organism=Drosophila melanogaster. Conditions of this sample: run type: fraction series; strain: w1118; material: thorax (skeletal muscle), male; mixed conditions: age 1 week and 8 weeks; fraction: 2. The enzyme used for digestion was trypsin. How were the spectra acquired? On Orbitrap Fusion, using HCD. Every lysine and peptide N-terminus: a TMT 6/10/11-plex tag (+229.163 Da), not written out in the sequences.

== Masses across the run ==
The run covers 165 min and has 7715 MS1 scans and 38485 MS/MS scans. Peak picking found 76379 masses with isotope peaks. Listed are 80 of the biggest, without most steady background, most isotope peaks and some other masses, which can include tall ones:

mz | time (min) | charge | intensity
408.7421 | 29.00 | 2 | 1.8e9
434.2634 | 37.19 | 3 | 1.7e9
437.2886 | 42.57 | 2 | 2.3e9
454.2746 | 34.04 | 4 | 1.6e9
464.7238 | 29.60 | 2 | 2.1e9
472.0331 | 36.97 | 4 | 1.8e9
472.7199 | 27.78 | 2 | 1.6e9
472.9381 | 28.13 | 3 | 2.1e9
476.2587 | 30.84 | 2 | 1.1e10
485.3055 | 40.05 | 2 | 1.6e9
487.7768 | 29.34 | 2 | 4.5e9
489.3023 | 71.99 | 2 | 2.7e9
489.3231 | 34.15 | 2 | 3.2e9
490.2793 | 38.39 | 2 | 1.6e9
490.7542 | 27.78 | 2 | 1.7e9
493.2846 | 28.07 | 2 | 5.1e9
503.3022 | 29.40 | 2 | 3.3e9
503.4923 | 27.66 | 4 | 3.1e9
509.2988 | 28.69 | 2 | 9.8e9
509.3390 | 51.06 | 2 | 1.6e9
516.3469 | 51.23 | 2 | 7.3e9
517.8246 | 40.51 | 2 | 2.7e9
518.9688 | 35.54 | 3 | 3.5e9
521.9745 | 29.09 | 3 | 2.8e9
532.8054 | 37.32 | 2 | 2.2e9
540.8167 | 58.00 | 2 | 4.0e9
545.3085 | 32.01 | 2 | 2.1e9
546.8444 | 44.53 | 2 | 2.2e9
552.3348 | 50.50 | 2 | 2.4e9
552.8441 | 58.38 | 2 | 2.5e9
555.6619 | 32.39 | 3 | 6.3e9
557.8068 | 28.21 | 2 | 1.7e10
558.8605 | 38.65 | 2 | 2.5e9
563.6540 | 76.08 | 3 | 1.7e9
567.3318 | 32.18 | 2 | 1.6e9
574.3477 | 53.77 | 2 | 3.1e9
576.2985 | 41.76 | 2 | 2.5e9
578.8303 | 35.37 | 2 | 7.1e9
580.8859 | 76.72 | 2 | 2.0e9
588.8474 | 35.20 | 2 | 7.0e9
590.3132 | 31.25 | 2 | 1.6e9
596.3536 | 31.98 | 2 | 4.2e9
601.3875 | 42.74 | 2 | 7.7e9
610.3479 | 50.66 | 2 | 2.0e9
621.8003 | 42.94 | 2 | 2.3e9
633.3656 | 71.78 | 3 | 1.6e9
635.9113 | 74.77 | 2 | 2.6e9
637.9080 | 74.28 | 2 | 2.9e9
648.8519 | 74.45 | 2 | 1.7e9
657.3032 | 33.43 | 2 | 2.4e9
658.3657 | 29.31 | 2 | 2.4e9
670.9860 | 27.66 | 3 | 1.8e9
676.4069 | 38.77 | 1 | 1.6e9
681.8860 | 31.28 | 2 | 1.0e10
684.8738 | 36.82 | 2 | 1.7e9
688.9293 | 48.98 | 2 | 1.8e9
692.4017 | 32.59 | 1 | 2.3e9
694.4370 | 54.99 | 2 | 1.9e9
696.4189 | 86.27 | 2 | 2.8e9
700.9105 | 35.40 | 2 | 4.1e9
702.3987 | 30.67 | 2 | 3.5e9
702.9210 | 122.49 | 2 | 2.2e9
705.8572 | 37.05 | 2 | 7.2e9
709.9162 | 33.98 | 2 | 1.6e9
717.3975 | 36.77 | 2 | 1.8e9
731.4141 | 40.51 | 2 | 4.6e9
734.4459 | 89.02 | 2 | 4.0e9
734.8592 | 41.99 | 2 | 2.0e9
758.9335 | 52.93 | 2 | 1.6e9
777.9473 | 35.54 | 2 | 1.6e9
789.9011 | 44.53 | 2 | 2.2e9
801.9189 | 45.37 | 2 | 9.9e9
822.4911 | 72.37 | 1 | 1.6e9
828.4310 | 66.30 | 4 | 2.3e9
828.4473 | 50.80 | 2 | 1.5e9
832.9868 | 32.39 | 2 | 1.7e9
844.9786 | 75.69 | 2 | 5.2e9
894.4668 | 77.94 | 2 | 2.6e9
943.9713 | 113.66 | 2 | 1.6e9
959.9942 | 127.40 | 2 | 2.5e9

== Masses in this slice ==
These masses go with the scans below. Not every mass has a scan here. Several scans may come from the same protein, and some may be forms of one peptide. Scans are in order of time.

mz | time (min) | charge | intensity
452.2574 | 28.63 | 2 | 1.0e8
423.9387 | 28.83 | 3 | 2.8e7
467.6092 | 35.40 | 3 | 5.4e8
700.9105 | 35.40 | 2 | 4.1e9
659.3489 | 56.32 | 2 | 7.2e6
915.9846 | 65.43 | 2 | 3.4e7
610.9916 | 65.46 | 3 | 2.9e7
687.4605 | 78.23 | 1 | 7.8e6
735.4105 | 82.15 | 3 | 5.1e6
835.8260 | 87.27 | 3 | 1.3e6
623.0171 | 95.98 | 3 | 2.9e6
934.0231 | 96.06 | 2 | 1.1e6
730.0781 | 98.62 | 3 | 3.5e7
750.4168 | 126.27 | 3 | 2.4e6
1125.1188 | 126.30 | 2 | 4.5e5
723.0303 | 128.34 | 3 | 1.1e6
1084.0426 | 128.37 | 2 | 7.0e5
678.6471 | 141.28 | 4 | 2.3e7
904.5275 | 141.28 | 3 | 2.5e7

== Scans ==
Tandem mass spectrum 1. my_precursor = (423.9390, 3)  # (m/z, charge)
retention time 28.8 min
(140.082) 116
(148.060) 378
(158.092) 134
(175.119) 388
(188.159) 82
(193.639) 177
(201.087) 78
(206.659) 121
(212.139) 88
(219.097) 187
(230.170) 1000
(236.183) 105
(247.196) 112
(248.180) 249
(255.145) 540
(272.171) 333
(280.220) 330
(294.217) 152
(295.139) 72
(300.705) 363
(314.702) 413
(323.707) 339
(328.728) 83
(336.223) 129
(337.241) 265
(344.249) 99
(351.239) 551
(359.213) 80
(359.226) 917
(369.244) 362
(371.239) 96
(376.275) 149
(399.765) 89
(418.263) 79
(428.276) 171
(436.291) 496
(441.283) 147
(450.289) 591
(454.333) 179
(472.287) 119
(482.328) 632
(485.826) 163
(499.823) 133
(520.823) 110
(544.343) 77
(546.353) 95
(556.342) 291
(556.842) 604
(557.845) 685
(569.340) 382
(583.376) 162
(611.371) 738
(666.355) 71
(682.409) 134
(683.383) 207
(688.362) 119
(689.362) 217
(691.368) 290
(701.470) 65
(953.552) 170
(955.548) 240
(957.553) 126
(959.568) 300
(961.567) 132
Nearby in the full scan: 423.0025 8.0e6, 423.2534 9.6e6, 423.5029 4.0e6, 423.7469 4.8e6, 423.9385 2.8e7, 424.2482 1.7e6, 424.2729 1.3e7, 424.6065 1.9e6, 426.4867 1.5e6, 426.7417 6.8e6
Shortlist:
1. KNPTVPR [0.99]
Source protein: Large ribosomal subunit protein eL34 (RpL34b, Q9VHE5)
Explained peaks: 175.119 y1; 272.171 y2; 371.239 y3; 472.287 y4; 569.340 y5; 683.383 y6; 294.217 b1 2+; 701.470 b2; 351.239 b2 2+; 399.765 b3 2+; 450.289 b4 2+; 499.823 b5 2+; 158.092 y1-NH3; 255.145 y2-NH3; 666.355 y6-NH3; 441.283 b4-H2O 2+; 418.263 p-NH3 3+; 230.170 tag ion

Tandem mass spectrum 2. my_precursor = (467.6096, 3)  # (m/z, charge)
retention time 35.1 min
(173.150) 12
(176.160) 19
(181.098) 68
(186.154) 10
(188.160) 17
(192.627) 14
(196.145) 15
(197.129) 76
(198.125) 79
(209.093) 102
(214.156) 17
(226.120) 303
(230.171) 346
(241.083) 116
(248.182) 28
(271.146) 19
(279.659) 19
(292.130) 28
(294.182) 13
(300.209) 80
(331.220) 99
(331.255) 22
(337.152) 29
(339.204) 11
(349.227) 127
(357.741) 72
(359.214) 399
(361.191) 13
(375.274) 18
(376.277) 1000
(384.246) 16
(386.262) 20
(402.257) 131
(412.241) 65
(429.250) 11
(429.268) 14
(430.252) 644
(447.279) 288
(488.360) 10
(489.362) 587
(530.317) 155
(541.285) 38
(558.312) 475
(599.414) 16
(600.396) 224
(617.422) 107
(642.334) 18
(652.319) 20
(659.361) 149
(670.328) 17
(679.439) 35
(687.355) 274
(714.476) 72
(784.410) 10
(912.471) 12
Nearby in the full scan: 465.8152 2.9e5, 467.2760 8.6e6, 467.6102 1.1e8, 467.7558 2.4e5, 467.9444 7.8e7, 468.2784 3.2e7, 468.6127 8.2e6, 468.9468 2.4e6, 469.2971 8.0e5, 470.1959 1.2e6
Shortlist:
1. EAQEPQIK [0.99]
Source protein: Succinate dehydrogenase [ubiquinone] iron-sulfur subunit, mitochondrial (SdhB, P21914)
Explained peaks: 376.277 y1; 489.362 y2; 617.422 y3; 714.476 y4; 357.741 y4 2+; 359.214 b1; 430.252 b2; 558.312 b3; 687.355 b4; 784.410 b5; 912.471 b6; 599.414 y3-H2O; 600.396 y3-NH3; 349.227 y4-NH3 2+; 412.241 b2-H2O; 541.285 b3-NH3; 670.328 b4-NH3; 331.220 a1; 402.257 a2; 530.317 a3; 659.361 a4; 198.125 int PQ-CO; 226.120 int PQ; 339.204 int PQI; 230.171 tag ion

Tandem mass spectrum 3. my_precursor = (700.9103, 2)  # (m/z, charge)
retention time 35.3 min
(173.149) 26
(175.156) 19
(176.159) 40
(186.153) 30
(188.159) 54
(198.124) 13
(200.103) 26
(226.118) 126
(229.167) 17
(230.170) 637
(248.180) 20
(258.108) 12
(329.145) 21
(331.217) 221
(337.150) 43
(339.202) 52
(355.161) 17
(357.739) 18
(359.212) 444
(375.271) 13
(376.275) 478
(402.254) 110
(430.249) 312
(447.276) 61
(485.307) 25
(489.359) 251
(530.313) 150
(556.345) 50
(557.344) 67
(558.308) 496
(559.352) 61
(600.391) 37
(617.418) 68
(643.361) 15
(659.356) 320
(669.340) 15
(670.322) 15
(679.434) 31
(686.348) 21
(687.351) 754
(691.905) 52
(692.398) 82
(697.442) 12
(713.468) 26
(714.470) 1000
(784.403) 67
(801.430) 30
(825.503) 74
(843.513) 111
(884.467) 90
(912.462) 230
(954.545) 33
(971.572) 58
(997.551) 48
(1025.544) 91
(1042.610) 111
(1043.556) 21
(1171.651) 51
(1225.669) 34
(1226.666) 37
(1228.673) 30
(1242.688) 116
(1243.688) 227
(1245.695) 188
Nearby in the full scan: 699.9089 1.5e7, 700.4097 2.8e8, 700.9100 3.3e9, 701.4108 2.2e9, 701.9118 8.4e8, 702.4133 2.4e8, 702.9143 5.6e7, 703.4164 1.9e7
Same neutral mass as scan 2, in a different charge state and at about the same time. Shared peaks include scan 2's b4, b5, b6, y1, y2, y3, y4 and y4 2+.
Shortlist:
1. EAQEPQIK [0.99]
Source protein: Succinate dehydrogenase [ubiquinone] iron-sulfur subunit, mitochondrial (SdhB, P21914)
Explained peaks: 376.275 y1; 489.359 y2; 617.418 y3; 714.470 y4; 357.739 y4 2+; 843.513 y5; 971.572 y6; 1042.610 y7; 359.212 b1; 430.249 b2; 558.308 b3; 687.351 b4; 784.403 b5; 912.462 b6; 1025.544 b7; 600.391 y3-NH3; 697.442 y4-NH3; 825.503 y5-H2O; 954.545 y6-NH3; 669.340 b4-H2O; 670.322 b4-NH3; 331.217 a1; 402.254 a2; 530.313 a3; 659.356 a4; 884.467 a6; 997.551 a7; 691.905 p-H2O 2+; 692.398 p-NH3 2+; 198.124 int PQ-CO; 200.103 int AQ; 226.118 int PQ; 258.108 int QE; 329.145 int AQE; 337.150 int QEP-H2O; 339.202 int PQI; 355.161 int QEP; 230.170 tag ion

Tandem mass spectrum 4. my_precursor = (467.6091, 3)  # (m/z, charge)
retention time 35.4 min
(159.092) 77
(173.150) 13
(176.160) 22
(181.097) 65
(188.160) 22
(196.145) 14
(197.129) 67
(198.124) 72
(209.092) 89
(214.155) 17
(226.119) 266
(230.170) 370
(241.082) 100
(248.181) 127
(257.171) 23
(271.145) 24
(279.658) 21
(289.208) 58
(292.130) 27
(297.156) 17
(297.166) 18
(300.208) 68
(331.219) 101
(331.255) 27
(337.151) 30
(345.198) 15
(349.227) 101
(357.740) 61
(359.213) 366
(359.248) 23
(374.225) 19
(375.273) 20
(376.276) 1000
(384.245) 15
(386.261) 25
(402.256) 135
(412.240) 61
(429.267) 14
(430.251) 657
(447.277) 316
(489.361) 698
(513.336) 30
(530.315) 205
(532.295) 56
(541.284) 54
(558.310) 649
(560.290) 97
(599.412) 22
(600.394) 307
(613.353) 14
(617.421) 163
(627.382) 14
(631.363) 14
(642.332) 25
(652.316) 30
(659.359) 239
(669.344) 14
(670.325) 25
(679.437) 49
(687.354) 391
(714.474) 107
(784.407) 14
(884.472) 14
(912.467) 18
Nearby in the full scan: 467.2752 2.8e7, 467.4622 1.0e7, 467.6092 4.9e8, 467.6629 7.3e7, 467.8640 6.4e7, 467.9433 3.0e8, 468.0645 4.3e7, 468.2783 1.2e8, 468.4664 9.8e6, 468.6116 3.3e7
The same neutral mass as scan 3, in a different charge state and at about the same time. Recurring here: scan 3's b4, b5, b6, y1, y2, y3, y4 and y4 2+.
Shortlist:
1. EAQEPQIK [0.99]
Source protein: Succinate dehydrogenase [ubiquinone] iron-sulfur subunit, mitochondrial (SdhB, P21914)
Explained peaks: 376.276 y1; 489.361 y2; 617.421 y3; 714.474 y4; 357.740 y4 2+; 359.213 b1; 430.251 b2; 558.310 b3; 687.354 b4; 784.407 b5; 912.467 b6; 359.248 y1-NH3; 599.412 y3-H2O; 600.394 y3-NH3; 349.227 y4-NH3 2+; 412.240 b2-H2O; 541.284 b3-NH3; 669.344 b4-H2O; 670.325 b4-NH3; 331.219 a1; 402.256 a2; 530.315 a3; 659.359 a4; 884.472 a6; 198.124 int PQ-CO; 226.119 int PQ; 230.170 tag ion

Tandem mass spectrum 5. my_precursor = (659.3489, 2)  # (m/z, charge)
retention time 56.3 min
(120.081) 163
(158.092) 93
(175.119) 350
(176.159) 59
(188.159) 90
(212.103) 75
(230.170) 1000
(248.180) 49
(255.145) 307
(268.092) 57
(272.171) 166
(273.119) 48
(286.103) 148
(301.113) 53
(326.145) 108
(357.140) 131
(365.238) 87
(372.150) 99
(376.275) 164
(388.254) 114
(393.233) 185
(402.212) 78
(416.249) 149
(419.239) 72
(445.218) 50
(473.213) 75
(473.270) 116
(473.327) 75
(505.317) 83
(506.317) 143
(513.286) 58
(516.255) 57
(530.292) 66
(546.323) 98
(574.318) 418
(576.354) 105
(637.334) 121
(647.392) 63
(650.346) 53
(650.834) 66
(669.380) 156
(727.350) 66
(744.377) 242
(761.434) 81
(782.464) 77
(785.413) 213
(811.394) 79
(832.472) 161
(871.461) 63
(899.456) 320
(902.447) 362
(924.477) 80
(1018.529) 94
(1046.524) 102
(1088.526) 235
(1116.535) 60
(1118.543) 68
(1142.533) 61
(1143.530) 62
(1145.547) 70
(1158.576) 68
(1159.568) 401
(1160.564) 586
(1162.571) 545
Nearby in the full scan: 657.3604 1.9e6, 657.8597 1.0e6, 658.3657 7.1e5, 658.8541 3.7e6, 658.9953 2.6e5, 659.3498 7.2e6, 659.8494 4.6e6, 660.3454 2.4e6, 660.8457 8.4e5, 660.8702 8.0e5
Shortlist:
1. WGTPNNFPR [0.99]
Source protein: E3 ubiquitin-protein ligase Nedd-4 (Nedd4, Q9VVI3)
Explained peaks: 175.119 y1; 272.171 y2; 419.239 y3; 744.377 y6; 902.447 y8; 416.249 b1; 473.270 b2; 574.318 b3; 785.413 b5; 899.456 b6; 1046.524 b7; 158.092 y1-NH3; 255.145 y2-NH3; 402.212 y3-NH3; 516.255 y4-NH3; 727.350 y6-NH3; 388.254 a1; 546.323 a3; 871.461 a6; 1018.529 a7; 650.346 p-H2O 2+; 650.834 p-NH3 2+; 326.145 int PNN; 473.213 int PNNF; 120.081 immonium F; 230.170 tag ion
Looks chimeric with: YIYLSGTDR, 2+, precursor 658.85. Ions: 506.317 b2; 669.380 b3; 782.464 b4; 811.394 y7; 924.477 y8

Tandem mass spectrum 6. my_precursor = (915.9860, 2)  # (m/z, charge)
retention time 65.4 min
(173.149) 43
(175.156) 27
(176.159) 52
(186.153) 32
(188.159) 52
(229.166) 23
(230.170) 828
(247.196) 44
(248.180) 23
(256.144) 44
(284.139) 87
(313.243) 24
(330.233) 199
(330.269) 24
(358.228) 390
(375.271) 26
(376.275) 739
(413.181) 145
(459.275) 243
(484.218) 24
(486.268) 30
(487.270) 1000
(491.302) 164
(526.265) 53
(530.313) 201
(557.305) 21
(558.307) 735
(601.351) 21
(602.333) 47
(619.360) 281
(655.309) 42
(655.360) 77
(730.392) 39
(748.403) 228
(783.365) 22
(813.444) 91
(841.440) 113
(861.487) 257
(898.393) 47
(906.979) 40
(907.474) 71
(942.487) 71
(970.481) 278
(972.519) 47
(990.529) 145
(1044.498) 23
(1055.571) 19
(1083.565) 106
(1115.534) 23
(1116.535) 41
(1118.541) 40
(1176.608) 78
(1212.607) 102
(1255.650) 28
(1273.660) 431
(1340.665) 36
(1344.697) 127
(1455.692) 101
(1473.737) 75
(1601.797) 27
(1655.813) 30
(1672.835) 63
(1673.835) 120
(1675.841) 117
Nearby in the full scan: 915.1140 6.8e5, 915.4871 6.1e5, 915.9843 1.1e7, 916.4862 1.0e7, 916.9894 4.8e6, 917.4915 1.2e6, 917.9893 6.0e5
Shortlist:
1. QEAPWELEQDK [0.99]
Source protein: ABC-type glutathione-S-conjugate transporter (MRP, Q7KTC7)
Explained peaks: 376.275 y1; 491.302 y2; 619.360 y3; 748.403 y4; 861.487 y5; 990.529 y6; 1176.608 y7; 1273.660 y8; 1344.697 y9; 1473.737 y10; 358.228 b1; 487.270 b2; 558.307 b3; 655.360 b4; 841.440 b5; 970.481 b6; 1083.565 b7; 1212.607 b8; 1340.665 b9; 1455.692 b10; 601.351 y3-H2O; 602.333 y3-NH3; 730.392 y4-H2O; 972.519 y6-H2O; 1255.650 y8-H2O; 330.233 a1; 459.275 a2; 530.313 a3; 813.444 a5; 942.487 a6; 1055.571 a7; 906.979 p-H2O 2+; 907.474 p-NH3 2+; 256.144 int PW-CO; 284.139 int PW; 413.181 int PWE; 484.218 int EAPW; 526.265 int PWEL; 655.309 int PWELE; 783.365 int PWELEQ; 230.170 tag ion

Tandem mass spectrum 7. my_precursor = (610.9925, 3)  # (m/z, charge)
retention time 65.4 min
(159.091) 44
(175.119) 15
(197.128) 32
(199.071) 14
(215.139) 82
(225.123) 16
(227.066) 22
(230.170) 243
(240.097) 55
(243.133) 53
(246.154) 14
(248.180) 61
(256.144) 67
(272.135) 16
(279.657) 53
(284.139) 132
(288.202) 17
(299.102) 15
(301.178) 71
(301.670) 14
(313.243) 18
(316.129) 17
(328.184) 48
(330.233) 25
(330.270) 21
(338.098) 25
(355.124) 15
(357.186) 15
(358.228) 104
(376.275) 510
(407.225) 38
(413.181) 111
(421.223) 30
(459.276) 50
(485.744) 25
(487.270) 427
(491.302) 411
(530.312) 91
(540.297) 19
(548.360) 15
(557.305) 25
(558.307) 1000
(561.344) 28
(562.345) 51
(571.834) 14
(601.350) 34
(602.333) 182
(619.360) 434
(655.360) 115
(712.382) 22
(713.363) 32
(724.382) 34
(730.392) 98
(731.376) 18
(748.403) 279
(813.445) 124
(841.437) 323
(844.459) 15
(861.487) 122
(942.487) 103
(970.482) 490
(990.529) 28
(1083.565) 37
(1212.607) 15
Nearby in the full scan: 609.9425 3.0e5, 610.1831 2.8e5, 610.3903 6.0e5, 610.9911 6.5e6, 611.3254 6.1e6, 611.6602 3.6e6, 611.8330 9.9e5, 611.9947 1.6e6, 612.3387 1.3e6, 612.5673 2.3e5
The same neutral mass as scan 6, at another charge and at about the same time. Shared peaks include scan 6's b7, b8, y1, y2, y3, y4, y5 and y6.
Shortlist:
1. QEAPWELEQDK [0.99]
Source protein: ABC-type glutathione-S-conjugate transporter (MRP, Q7KTC7)
Explained peaks: 376.275 y1; 491.302 y2; 246.154 y2 2+; 619.360 y3; 748.403 y4; 861.487 y5; 990.529 y6; 358.228 b1; 487.270 b2; 558.307 b3; 655.360 b4; 841.437 b5; 970.482 b6; 1083.565 b7; 1212.607 b8; 601.350 y3-H2O; 602.333 y3-NH3; 301.178 y3-H2O 2+; 301.670 y3-NH3 2+; 730.392 y4-H2O; 731.376 y4-NH3; 844.459 y5-NH3; 540.297 b3-H2O; 330.233 a1; 459.276 a2; 530.312 a3; 813.445 a5; 942.487 a6; 215.139 int EL-CO; 225.123 int EL-H2O; 243.133 int EL; 256.144 int PW-CO; 284.139 int PW; 316.129 int WE; 413.181 int PWE; 159.091 immonium W; 230.170 tag ion

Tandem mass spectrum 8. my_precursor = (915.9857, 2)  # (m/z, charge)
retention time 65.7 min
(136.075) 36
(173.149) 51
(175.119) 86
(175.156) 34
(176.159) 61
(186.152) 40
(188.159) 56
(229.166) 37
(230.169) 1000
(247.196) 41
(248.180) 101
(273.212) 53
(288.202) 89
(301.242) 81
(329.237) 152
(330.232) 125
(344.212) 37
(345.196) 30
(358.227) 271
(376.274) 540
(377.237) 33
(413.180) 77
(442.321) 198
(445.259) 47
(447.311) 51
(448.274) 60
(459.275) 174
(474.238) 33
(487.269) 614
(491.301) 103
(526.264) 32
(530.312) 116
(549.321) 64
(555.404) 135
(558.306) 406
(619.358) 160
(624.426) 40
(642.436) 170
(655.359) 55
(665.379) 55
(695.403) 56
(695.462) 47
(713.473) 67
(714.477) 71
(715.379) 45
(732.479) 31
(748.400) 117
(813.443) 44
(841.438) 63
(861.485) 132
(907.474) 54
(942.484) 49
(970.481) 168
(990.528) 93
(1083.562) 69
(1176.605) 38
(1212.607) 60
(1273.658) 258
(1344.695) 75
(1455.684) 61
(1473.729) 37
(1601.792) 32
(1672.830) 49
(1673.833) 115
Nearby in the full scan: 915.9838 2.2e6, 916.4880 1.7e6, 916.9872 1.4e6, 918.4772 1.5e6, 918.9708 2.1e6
The same precursor as scan 6 and at about the same time. The peaks in common include scan 6's y3, y4, y5, y6, y7, y8, y9 and y10.
Shortlist:
1. QEAPWELEQDK [0.99]
Source protein: ABC-type glutathione-S-conjugate transporter (MRP, Q7KTC7)
Explained peaks: 376.274 y1; 491.301 y2; 619.358 y3; 748.400 y4; 861.485 y5; 990.528 y6; 1176.605 y7; 1273.658 y8; 1344.695 y9; 1473.729 y10; 358.227 b1; 487.269 b2; 558.306 b3; 655.359 b4; 841.438 b5; 970.481 b6; 1083.562 b7; 1212.607 b8; 1455.684 b10; 330.232 a1; 459.275 a2; 530.312 a3; 813.443 a5; 942.484 a6; 907.474 p-NH3 2+; 413.180 int PWE; 526.264 int PWEL; 230.169 tag ion

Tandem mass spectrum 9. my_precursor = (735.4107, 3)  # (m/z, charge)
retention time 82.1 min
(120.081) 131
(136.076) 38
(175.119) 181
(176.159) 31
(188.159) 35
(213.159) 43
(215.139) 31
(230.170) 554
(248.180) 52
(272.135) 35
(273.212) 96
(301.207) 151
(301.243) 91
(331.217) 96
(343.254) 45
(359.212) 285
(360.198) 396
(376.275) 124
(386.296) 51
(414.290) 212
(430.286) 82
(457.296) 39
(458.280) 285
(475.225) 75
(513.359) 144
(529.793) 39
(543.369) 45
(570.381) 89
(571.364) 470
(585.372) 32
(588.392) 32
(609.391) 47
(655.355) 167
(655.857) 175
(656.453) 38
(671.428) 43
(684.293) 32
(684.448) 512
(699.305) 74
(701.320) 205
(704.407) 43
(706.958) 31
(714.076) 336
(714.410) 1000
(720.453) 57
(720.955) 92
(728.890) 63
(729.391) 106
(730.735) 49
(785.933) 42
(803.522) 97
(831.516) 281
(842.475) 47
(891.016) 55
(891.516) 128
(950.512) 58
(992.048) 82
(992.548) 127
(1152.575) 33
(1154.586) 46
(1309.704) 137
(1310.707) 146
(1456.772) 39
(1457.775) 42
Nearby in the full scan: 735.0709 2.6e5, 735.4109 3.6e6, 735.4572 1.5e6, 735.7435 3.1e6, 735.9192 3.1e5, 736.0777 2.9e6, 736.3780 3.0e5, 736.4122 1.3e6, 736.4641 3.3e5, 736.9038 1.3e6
Shortlist:
1. EVLLFPAM[+15.9949]KPEDANR [0.99]
Source protein: Lysine--tRNA ligase (Aats-lys-RC, G7H7Z0)
Explained peaks: 175.119 y1; 360.198 y3; 475.225 y4; 701.320 y6; 529.793 y7 2+; 359.212 b1; 458.280 b2; 571.364 b3; 684.448 b4; 831.516 b5; 272.135 y2-NH3; 684.293 y6-NH3; 1309.704 y10-CH4SO; 1456.772 y11-CH4SO; 331.217 a1; 430.286 a2; 543.369 a3; 656.453 a4; 803.522 a5; 714.076 p-CH4SO 3+; 120.081 immonium F; 230.170 tag ion; 1310.707 y10-CH4SO isotope; 1457.775 y11-CH4SO isotope

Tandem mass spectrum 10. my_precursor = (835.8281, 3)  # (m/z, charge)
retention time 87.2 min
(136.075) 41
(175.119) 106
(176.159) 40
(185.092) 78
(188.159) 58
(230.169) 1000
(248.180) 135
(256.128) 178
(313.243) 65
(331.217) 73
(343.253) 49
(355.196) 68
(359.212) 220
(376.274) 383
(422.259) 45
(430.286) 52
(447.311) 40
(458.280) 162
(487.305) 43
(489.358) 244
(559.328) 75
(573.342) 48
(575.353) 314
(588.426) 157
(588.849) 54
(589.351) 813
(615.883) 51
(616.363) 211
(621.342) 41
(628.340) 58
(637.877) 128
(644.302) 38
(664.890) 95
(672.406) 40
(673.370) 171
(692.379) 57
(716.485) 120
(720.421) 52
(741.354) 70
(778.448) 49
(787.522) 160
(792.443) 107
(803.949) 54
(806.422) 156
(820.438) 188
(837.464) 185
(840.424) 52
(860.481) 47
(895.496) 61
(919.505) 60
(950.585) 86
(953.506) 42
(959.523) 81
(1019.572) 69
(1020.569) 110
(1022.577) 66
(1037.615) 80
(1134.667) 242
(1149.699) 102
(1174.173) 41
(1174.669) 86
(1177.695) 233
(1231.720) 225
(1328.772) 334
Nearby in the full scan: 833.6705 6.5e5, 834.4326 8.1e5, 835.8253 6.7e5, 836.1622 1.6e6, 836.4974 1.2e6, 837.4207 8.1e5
Shortlist:
1. EVTNFKPPPSYAQVLK [0.99]
Source protein: Mitogen-activated protein kinase p38a (p38a, O62618)
Explained peaks: 376.274 y1; 489.358 y2; 588.426 y3; 716.485 y4; 787.522 y5; 950.585 y6; 1037.615 y7; 1134.667 y8; 1231.720 y9; 616.363 y9 2+; 1328.772 y10; 664.890 y10 2+; 359.212 b1; 458.280 b2; 559.328 b3; 673.370 b4; 820.438 b5; 1177.695 b6; 589.351 b6 2+; 637.877 b7 2+; 778.448 b10 2+; 895.496 b12 2+; 959.523 b13 2+; 331.217 a1; 430.286 a2; 792.443 a5; 1149.699 a6; 185.092 int PS; 644.302 int PPSYAQ; 720.421 int TNFK; 136.075 immonium Y; 230.169 tag ion

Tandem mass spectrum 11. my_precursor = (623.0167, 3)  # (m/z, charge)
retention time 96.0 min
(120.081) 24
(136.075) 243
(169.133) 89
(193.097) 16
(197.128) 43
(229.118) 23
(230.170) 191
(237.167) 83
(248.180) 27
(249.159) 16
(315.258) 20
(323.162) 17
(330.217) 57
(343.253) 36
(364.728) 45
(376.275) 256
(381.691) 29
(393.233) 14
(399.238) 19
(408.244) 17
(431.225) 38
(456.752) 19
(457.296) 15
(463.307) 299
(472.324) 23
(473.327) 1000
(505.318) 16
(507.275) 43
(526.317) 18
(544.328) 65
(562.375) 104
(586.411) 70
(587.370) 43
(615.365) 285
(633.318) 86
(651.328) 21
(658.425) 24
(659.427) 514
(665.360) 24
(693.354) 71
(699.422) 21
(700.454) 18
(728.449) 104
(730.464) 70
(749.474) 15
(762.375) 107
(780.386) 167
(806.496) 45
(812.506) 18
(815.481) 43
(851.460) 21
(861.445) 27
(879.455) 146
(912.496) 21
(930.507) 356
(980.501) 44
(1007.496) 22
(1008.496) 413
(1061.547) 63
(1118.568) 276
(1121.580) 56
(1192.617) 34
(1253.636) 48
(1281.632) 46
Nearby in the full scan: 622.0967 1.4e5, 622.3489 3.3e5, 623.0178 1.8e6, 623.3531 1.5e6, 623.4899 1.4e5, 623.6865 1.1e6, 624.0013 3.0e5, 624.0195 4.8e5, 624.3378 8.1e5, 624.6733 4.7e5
Shortlist:
1. IGGSALSDMGYIPK [0.99]
Source protein: Hermes, isoform A (hrm, Q7JWI7)
Explained peaks: 376.275 y1; 473.327 y2; 237.167 y2 2+; 586.411 y3; 749.474 y4; 806.496 y5; 343.253 b1; 457.296 b3; 544.328 b4; 615.365 b5; 728.449 b6; 815.481 b7; 930.507 b8; 1061.547 b9; 1118.568 b10; 1281.632 b11; 1121.580 y8-H2O; 526.317 b4-H2O; 912.496 b8-H2O; 315.258 a1; 587.370 a5; 700.454 a6; 1253.636 a11; 431.225 int GYIP; 136.075 immonium Y; 230.170 tag ion

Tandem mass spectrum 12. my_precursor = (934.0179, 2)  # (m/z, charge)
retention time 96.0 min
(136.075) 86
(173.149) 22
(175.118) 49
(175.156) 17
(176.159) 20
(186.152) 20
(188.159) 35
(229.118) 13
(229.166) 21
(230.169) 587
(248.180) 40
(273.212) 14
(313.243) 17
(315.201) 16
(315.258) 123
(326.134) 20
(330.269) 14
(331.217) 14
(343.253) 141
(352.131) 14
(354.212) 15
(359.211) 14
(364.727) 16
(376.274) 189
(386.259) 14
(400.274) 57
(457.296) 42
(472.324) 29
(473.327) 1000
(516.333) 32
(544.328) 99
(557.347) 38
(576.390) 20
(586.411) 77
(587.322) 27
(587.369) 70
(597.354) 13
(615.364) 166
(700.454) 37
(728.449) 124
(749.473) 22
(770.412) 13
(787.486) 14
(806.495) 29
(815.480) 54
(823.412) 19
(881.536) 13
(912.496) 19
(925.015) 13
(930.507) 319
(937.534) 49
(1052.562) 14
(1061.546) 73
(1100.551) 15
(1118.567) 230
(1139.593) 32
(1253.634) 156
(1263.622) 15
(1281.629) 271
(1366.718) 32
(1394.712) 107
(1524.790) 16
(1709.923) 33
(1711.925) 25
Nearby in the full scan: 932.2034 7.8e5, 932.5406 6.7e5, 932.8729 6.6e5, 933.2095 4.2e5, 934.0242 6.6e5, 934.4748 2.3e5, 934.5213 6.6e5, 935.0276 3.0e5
The same neutral mass as scan 11, at another charge and at about the same time. Recurring here: scan 11's b9, b10, b11, y1, y2, y3, y4 and y5.
Shortlist:
1. IGGSALSDMGYIPK [0.99]
Source protein: Hermes, isoform A (hrm, Q7JWI7)
Explained peaks: 376.274 y1; 473.327 y2; 586.411 y3; 749.473 y4; 806.495 y5; 937.534 y6; 1052.562 y7; 1139.593 y8; 1524.790 y13; 343.253 b1; 400.274 b2; 457.296 b3; 544.328 b4; 615.364 b5; 728.449 b6; 815.480 b7; 930.507 b8; 1061.546 b9; 1118.567 b10; 1281.629 b11; 1394.712 b12; 597.354 b5-H2O; 912.496 b8-H2O; 1100.551 b10-H2O; 1263.622 b11-H2O; 315.258 a1; 516.333 a4; 587.369 a5; 700.454 a6; 787.486 a7; 1253.634 a11; 1366.718 a12; 925.015 p-H2O 2+; 352.131 int MGY; 136.075 immonium Y; 230.169 tag ion

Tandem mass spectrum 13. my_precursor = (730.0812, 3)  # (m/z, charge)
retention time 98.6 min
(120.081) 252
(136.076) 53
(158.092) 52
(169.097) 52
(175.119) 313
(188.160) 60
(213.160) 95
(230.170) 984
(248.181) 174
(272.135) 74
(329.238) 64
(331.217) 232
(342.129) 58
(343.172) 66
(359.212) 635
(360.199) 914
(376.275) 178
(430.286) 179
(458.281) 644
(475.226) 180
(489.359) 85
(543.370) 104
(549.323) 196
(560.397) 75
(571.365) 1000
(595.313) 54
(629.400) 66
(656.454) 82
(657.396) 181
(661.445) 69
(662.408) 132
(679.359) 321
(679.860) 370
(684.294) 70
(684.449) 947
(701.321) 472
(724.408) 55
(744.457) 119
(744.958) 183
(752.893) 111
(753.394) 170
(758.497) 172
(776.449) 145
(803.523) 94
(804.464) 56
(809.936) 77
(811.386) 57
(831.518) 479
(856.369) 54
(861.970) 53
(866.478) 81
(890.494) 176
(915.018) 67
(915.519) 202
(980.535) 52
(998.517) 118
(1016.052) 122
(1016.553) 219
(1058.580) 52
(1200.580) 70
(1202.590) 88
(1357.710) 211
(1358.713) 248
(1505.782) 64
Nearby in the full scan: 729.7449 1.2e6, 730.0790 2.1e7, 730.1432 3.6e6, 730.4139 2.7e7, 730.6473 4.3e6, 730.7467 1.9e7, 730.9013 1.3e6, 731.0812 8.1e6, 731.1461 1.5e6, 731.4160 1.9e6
Relative to scan 9, this peptide measures about 15.99 Da lighter. Recurring here: scan 9's b2, b3, b4, b5, y1, y3, y4 and y6.
Shortlist:
1. EVLLFPAMKPEDANR [0.90]
Source protein: Lysine--tRNA ligase (Aats-lys-RC, G7H7Z0)
Explained peaks: 175.119 y1; 360.199 y3; 475.226 y4; 701.321 y6; 1058.580 y7; 595.313 y8 2+; 1357.710 y10; 679.359 y10 2+; 752.893 y11 2+; 915.519 y14 2+; 359.212 b1; 458.281 b2; 571.365 b3; 684.449 b4; 831.518 b5; 744.457 b9 2+; 915.018 b12 2+; 158.092 y1-NH3; 272.135 y2-NH3; 343.172 y3-NH3; 684.294 y6-NH3; 331.217 a1; 430.286 a2; 543.370 a3; 656.454 a4; 803.523 a5; 724.408 p-NH3 3+; 169.097 int PA; 213.160 int VL; 342.129 int PED; 657.396 int PAMK; 120.081 immonium F; 230.170 tag ion; 679.860 y10 2+ isotope; 744.958 b9 2+ isotope; 753.394 y11 2+ isotope; 1358.713 y10 isotope

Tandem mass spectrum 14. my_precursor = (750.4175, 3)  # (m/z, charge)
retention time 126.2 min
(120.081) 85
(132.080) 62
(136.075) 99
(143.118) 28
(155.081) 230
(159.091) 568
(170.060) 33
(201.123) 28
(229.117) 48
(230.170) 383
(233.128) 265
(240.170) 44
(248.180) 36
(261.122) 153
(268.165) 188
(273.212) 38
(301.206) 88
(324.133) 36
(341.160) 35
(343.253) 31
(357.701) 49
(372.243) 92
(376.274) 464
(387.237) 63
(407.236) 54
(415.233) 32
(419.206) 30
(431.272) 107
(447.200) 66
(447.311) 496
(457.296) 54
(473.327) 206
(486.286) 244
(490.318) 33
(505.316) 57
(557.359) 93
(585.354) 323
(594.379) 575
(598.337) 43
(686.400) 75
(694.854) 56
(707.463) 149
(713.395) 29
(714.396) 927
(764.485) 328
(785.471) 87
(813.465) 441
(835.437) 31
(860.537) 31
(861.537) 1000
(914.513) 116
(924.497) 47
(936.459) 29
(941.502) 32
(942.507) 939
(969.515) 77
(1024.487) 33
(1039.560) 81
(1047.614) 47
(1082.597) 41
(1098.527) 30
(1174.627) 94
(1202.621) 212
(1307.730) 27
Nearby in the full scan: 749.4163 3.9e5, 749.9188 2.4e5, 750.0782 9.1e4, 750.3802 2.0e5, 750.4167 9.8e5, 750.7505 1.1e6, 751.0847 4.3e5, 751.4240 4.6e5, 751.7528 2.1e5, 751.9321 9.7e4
Shortlist:
1. AANVEVEPYWPGLFAK [0.99]
Source protein: Large ribosomal subunit protein P1 (RpLP1, P08570)
Explained peaks: 376.274 y1; 447.311 y2; 594.379 y3; 707.463 y4; 764.485 y5; 861.537 y6; 431.272 y6 2+; 1047.614 y7; 1307.730 y9; 301.206 b1; 372.243 b2; 486.286 b3; 585.354 b4; 714.396 b5; 813.465 b6; 942.507 b7; 1039.560 b8; 1202.621 b9; 924.497 b7-H2O; 273.212 a1; 557.359 a4; 686.400 a5; 785.471 a6; 914.513 a7; 1174.627 a9; 155.081 int PG; 201.123 int VE-CO; 229.117 int VE; 233.128 int PY-CO; 261.122 int PY; 268.165 int PGL; 341.160 int WPG; 415.233 int PGLF; 447.200 int PYW; 120.081 immonium F; 136.075 immonium Y; 159.091 immonium W; 230.170 tag ion

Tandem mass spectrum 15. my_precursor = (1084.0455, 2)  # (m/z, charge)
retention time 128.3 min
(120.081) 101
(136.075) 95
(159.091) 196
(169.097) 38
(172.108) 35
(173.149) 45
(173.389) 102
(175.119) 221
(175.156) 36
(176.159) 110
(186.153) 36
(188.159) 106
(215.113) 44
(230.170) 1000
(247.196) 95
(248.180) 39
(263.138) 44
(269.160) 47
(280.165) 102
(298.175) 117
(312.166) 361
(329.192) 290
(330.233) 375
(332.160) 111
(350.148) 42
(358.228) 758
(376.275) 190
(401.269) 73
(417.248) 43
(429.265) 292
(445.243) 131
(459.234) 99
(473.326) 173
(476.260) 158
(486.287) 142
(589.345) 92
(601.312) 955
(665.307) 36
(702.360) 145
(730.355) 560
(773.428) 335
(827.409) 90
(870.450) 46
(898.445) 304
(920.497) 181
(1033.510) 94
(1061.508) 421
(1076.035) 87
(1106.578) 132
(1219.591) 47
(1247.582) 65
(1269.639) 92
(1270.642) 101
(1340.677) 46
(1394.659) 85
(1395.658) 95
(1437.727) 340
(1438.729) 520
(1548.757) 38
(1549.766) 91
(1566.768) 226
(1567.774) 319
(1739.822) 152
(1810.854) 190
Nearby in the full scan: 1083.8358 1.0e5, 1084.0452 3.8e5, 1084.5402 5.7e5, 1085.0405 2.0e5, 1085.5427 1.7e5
Shortlist:
1. QAGDEPAYWFPSLFPGR [0.99]
Source protein: Vacuolar-sorting protein SNF8 (lsn, Q9VD72)
Explained peaks: 175.119 y1; 329.192 y3; 476.260 y4; 589.345 y5; 773.428 y7; 920.497 y8; 1106.578 y9; 1269.639 y10; 1340.677 y11; 1437.727 y12; 1566.768 y13; 358.228 b1; 429.265 b2; 486.287 b3; 601.312 b4; 730.355 b5; 827.409 b6; 898.445 b7; 1061.508 b8; 1247.582 b9; 1394.659 b10; 215.113 y2-NH3; 312.166 y3-NH3; 459.234 y4-NH3; 1548.757 y13-H2O; 330.233 a1; 401.269 a2; 702.360 a5; 870.450 a7; 1033.510 a8; 1219.591 a9; 169.097 int PA; 280.165 int PSL-H2O; 298.175 int PSL; 332.160 int PAY; 350.148 int YW; 445.243 int FPSL; 665.307 int PAYWF; 120.081 immonium F; 136.075 immonium Y; 159.091 immonium W; 230.170 tag ion; 1270.642 y10 isotope; 1395.658 b10 isotope; 1438.729 y12 isotope; 1567.774 y13 isotope

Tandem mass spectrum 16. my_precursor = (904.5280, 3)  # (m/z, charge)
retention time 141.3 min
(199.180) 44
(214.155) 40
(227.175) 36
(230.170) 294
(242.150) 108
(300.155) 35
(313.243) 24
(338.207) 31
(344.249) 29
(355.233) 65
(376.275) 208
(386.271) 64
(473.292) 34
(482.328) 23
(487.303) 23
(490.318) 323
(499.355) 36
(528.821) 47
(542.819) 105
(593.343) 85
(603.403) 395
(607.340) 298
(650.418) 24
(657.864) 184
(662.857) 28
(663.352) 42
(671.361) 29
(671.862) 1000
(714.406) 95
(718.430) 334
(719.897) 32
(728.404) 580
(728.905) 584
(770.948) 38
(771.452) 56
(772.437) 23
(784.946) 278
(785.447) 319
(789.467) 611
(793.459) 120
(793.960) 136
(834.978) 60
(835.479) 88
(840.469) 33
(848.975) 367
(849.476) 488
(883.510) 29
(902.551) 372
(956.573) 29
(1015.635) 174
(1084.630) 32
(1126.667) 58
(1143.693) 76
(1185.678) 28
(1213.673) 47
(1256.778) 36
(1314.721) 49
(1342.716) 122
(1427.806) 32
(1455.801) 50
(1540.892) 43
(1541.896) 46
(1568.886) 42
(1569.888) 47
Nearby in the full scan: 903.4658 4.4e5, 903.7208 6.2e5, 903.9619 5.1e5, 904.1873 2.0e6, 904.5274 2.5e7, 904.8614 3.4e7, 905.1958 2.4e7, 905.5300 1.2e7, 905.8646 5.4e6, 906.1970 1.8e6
Shortlist:
1. RLPASTTQEELLQLIADLNK [0.99]
Source protein: Bifunctional methylenetetrahydrofolate dehydrogenase/cyclohydrolase, mitochondrial (Nmdmc, Q04448)
Explained peaks: 376.275 y1; 490.318 y2; 603.403 y3; 718.430 y4; 789.467 y5; 902.551 y6; 1015.635 y7; 1143.693 y8; 1256.778 y9; 386.271 b1; 499.355 b2; 956.573 b7; 1084.630 b8; 542.819 b8 2+; 1213.673 b9; 607.340 b9 2+; 1342.716 b10; 671.862 b10 2+; 1455.801 b11; 728.404 b11 2+; 1568.886 b12; 784.946 b12 2+; 848.975 b13 2+; 473.292 y2-NH3; 771.452 y5-H2O; 772.437 y5-NH3; 1126.667 y8-NH3; 482.328 b2-NH3; 650.418 b4-NH3; 662.857 b10-H2O 2+; 663.352 b10-NH3 2+; 719.897 b11-NH3 2+; 840.469 b13-NH3 2+; 1185.678 a9; 1314.721 a10; 1427.806 a11; 1540.892 a12; 199.180 int LL-CO; 214.155 int LQ-CO; 227.175 int LL; 242.150 int LQ; 300.155 int IAD; 355.233 int LLQ; 230.170 tag ion; 728.905 b11 2+ isotope; 785.447 b12 2+ isotope; 849.476 b13 2+ isotope; 1541.896 a12 isotope; 1569.888 b12 isotope

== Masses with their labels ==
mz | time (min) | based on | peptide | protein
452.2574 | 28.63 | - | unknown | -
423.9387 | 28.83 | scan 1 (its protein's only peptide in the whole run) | KNPTVPR | RpL34b (rests on one peptide)
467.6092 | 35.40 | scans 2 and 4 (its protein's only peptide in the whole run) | EAQEPQIK | SdhB (rests on one peptide)
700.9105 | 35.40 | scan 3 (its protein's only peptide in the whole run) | EAQEPQIK | SdhB (rests on one peptide)
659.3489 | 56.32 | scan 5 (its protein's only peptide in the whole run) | WGTPNNFPR | Nedd4 (rests on one peptide)
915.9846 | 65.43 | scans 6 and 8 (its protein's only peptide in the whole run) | QEAPWELEQDK | MRP (rests on one peptide)
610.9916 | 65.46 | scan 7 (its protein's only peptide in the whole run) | QEAPWELEQDK | MRP (rests on one peptide)
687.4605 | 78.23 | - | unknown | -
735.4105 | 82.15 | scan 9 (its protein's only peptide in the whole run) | EVLLFPAM[+15.9949]KPEDANR | Aats-lys-RC (rests on one peptide)
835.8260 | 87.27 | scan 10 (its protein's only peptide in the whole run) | EVTNFKPPPSYAQVLK | p38a (rests on one peptide)
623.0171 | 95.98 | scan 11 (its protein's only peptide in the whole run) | IGGSALSDMGYIPK | hrm (rests on one peptide)
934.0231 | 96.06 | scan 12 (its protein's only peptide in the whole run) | IGGSALSDMGYIPK | hrm (rests on one peptide)
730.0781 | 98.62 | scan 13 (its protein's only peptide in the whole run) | EVLLFPAMKPEDANR | Aats-lys-RC (rests on one peptide)
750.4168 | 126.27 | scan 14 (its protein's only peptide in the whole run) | AANVEVEPYWPGLFAK | RpLP1 (rests on one peptide)
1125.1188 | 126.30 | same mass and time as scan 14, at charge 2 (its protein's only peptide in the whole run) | AANVEVEPYWPGLFAK | RpLP1 (rests on one peptide)
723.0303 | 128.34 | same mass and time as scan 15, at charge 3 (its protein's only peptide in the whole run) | QAGDEPAYWFPSLFPGR | lsn (rests on one peptide)
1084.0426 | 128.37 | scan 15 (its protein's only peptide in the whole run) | QAGDEPAYWFPSLFPGR | lsn (rests on one peptide)
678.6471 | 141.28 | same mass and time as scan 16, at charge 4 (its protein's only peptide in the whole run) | RLPASTTQEELLQLIADLNK | Nmdmc (rests on one peptide)
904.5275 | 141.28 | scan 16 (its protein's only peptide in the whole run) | RLPASTTQEELLQLIADLNK | Nmdmc (rests on one peptide)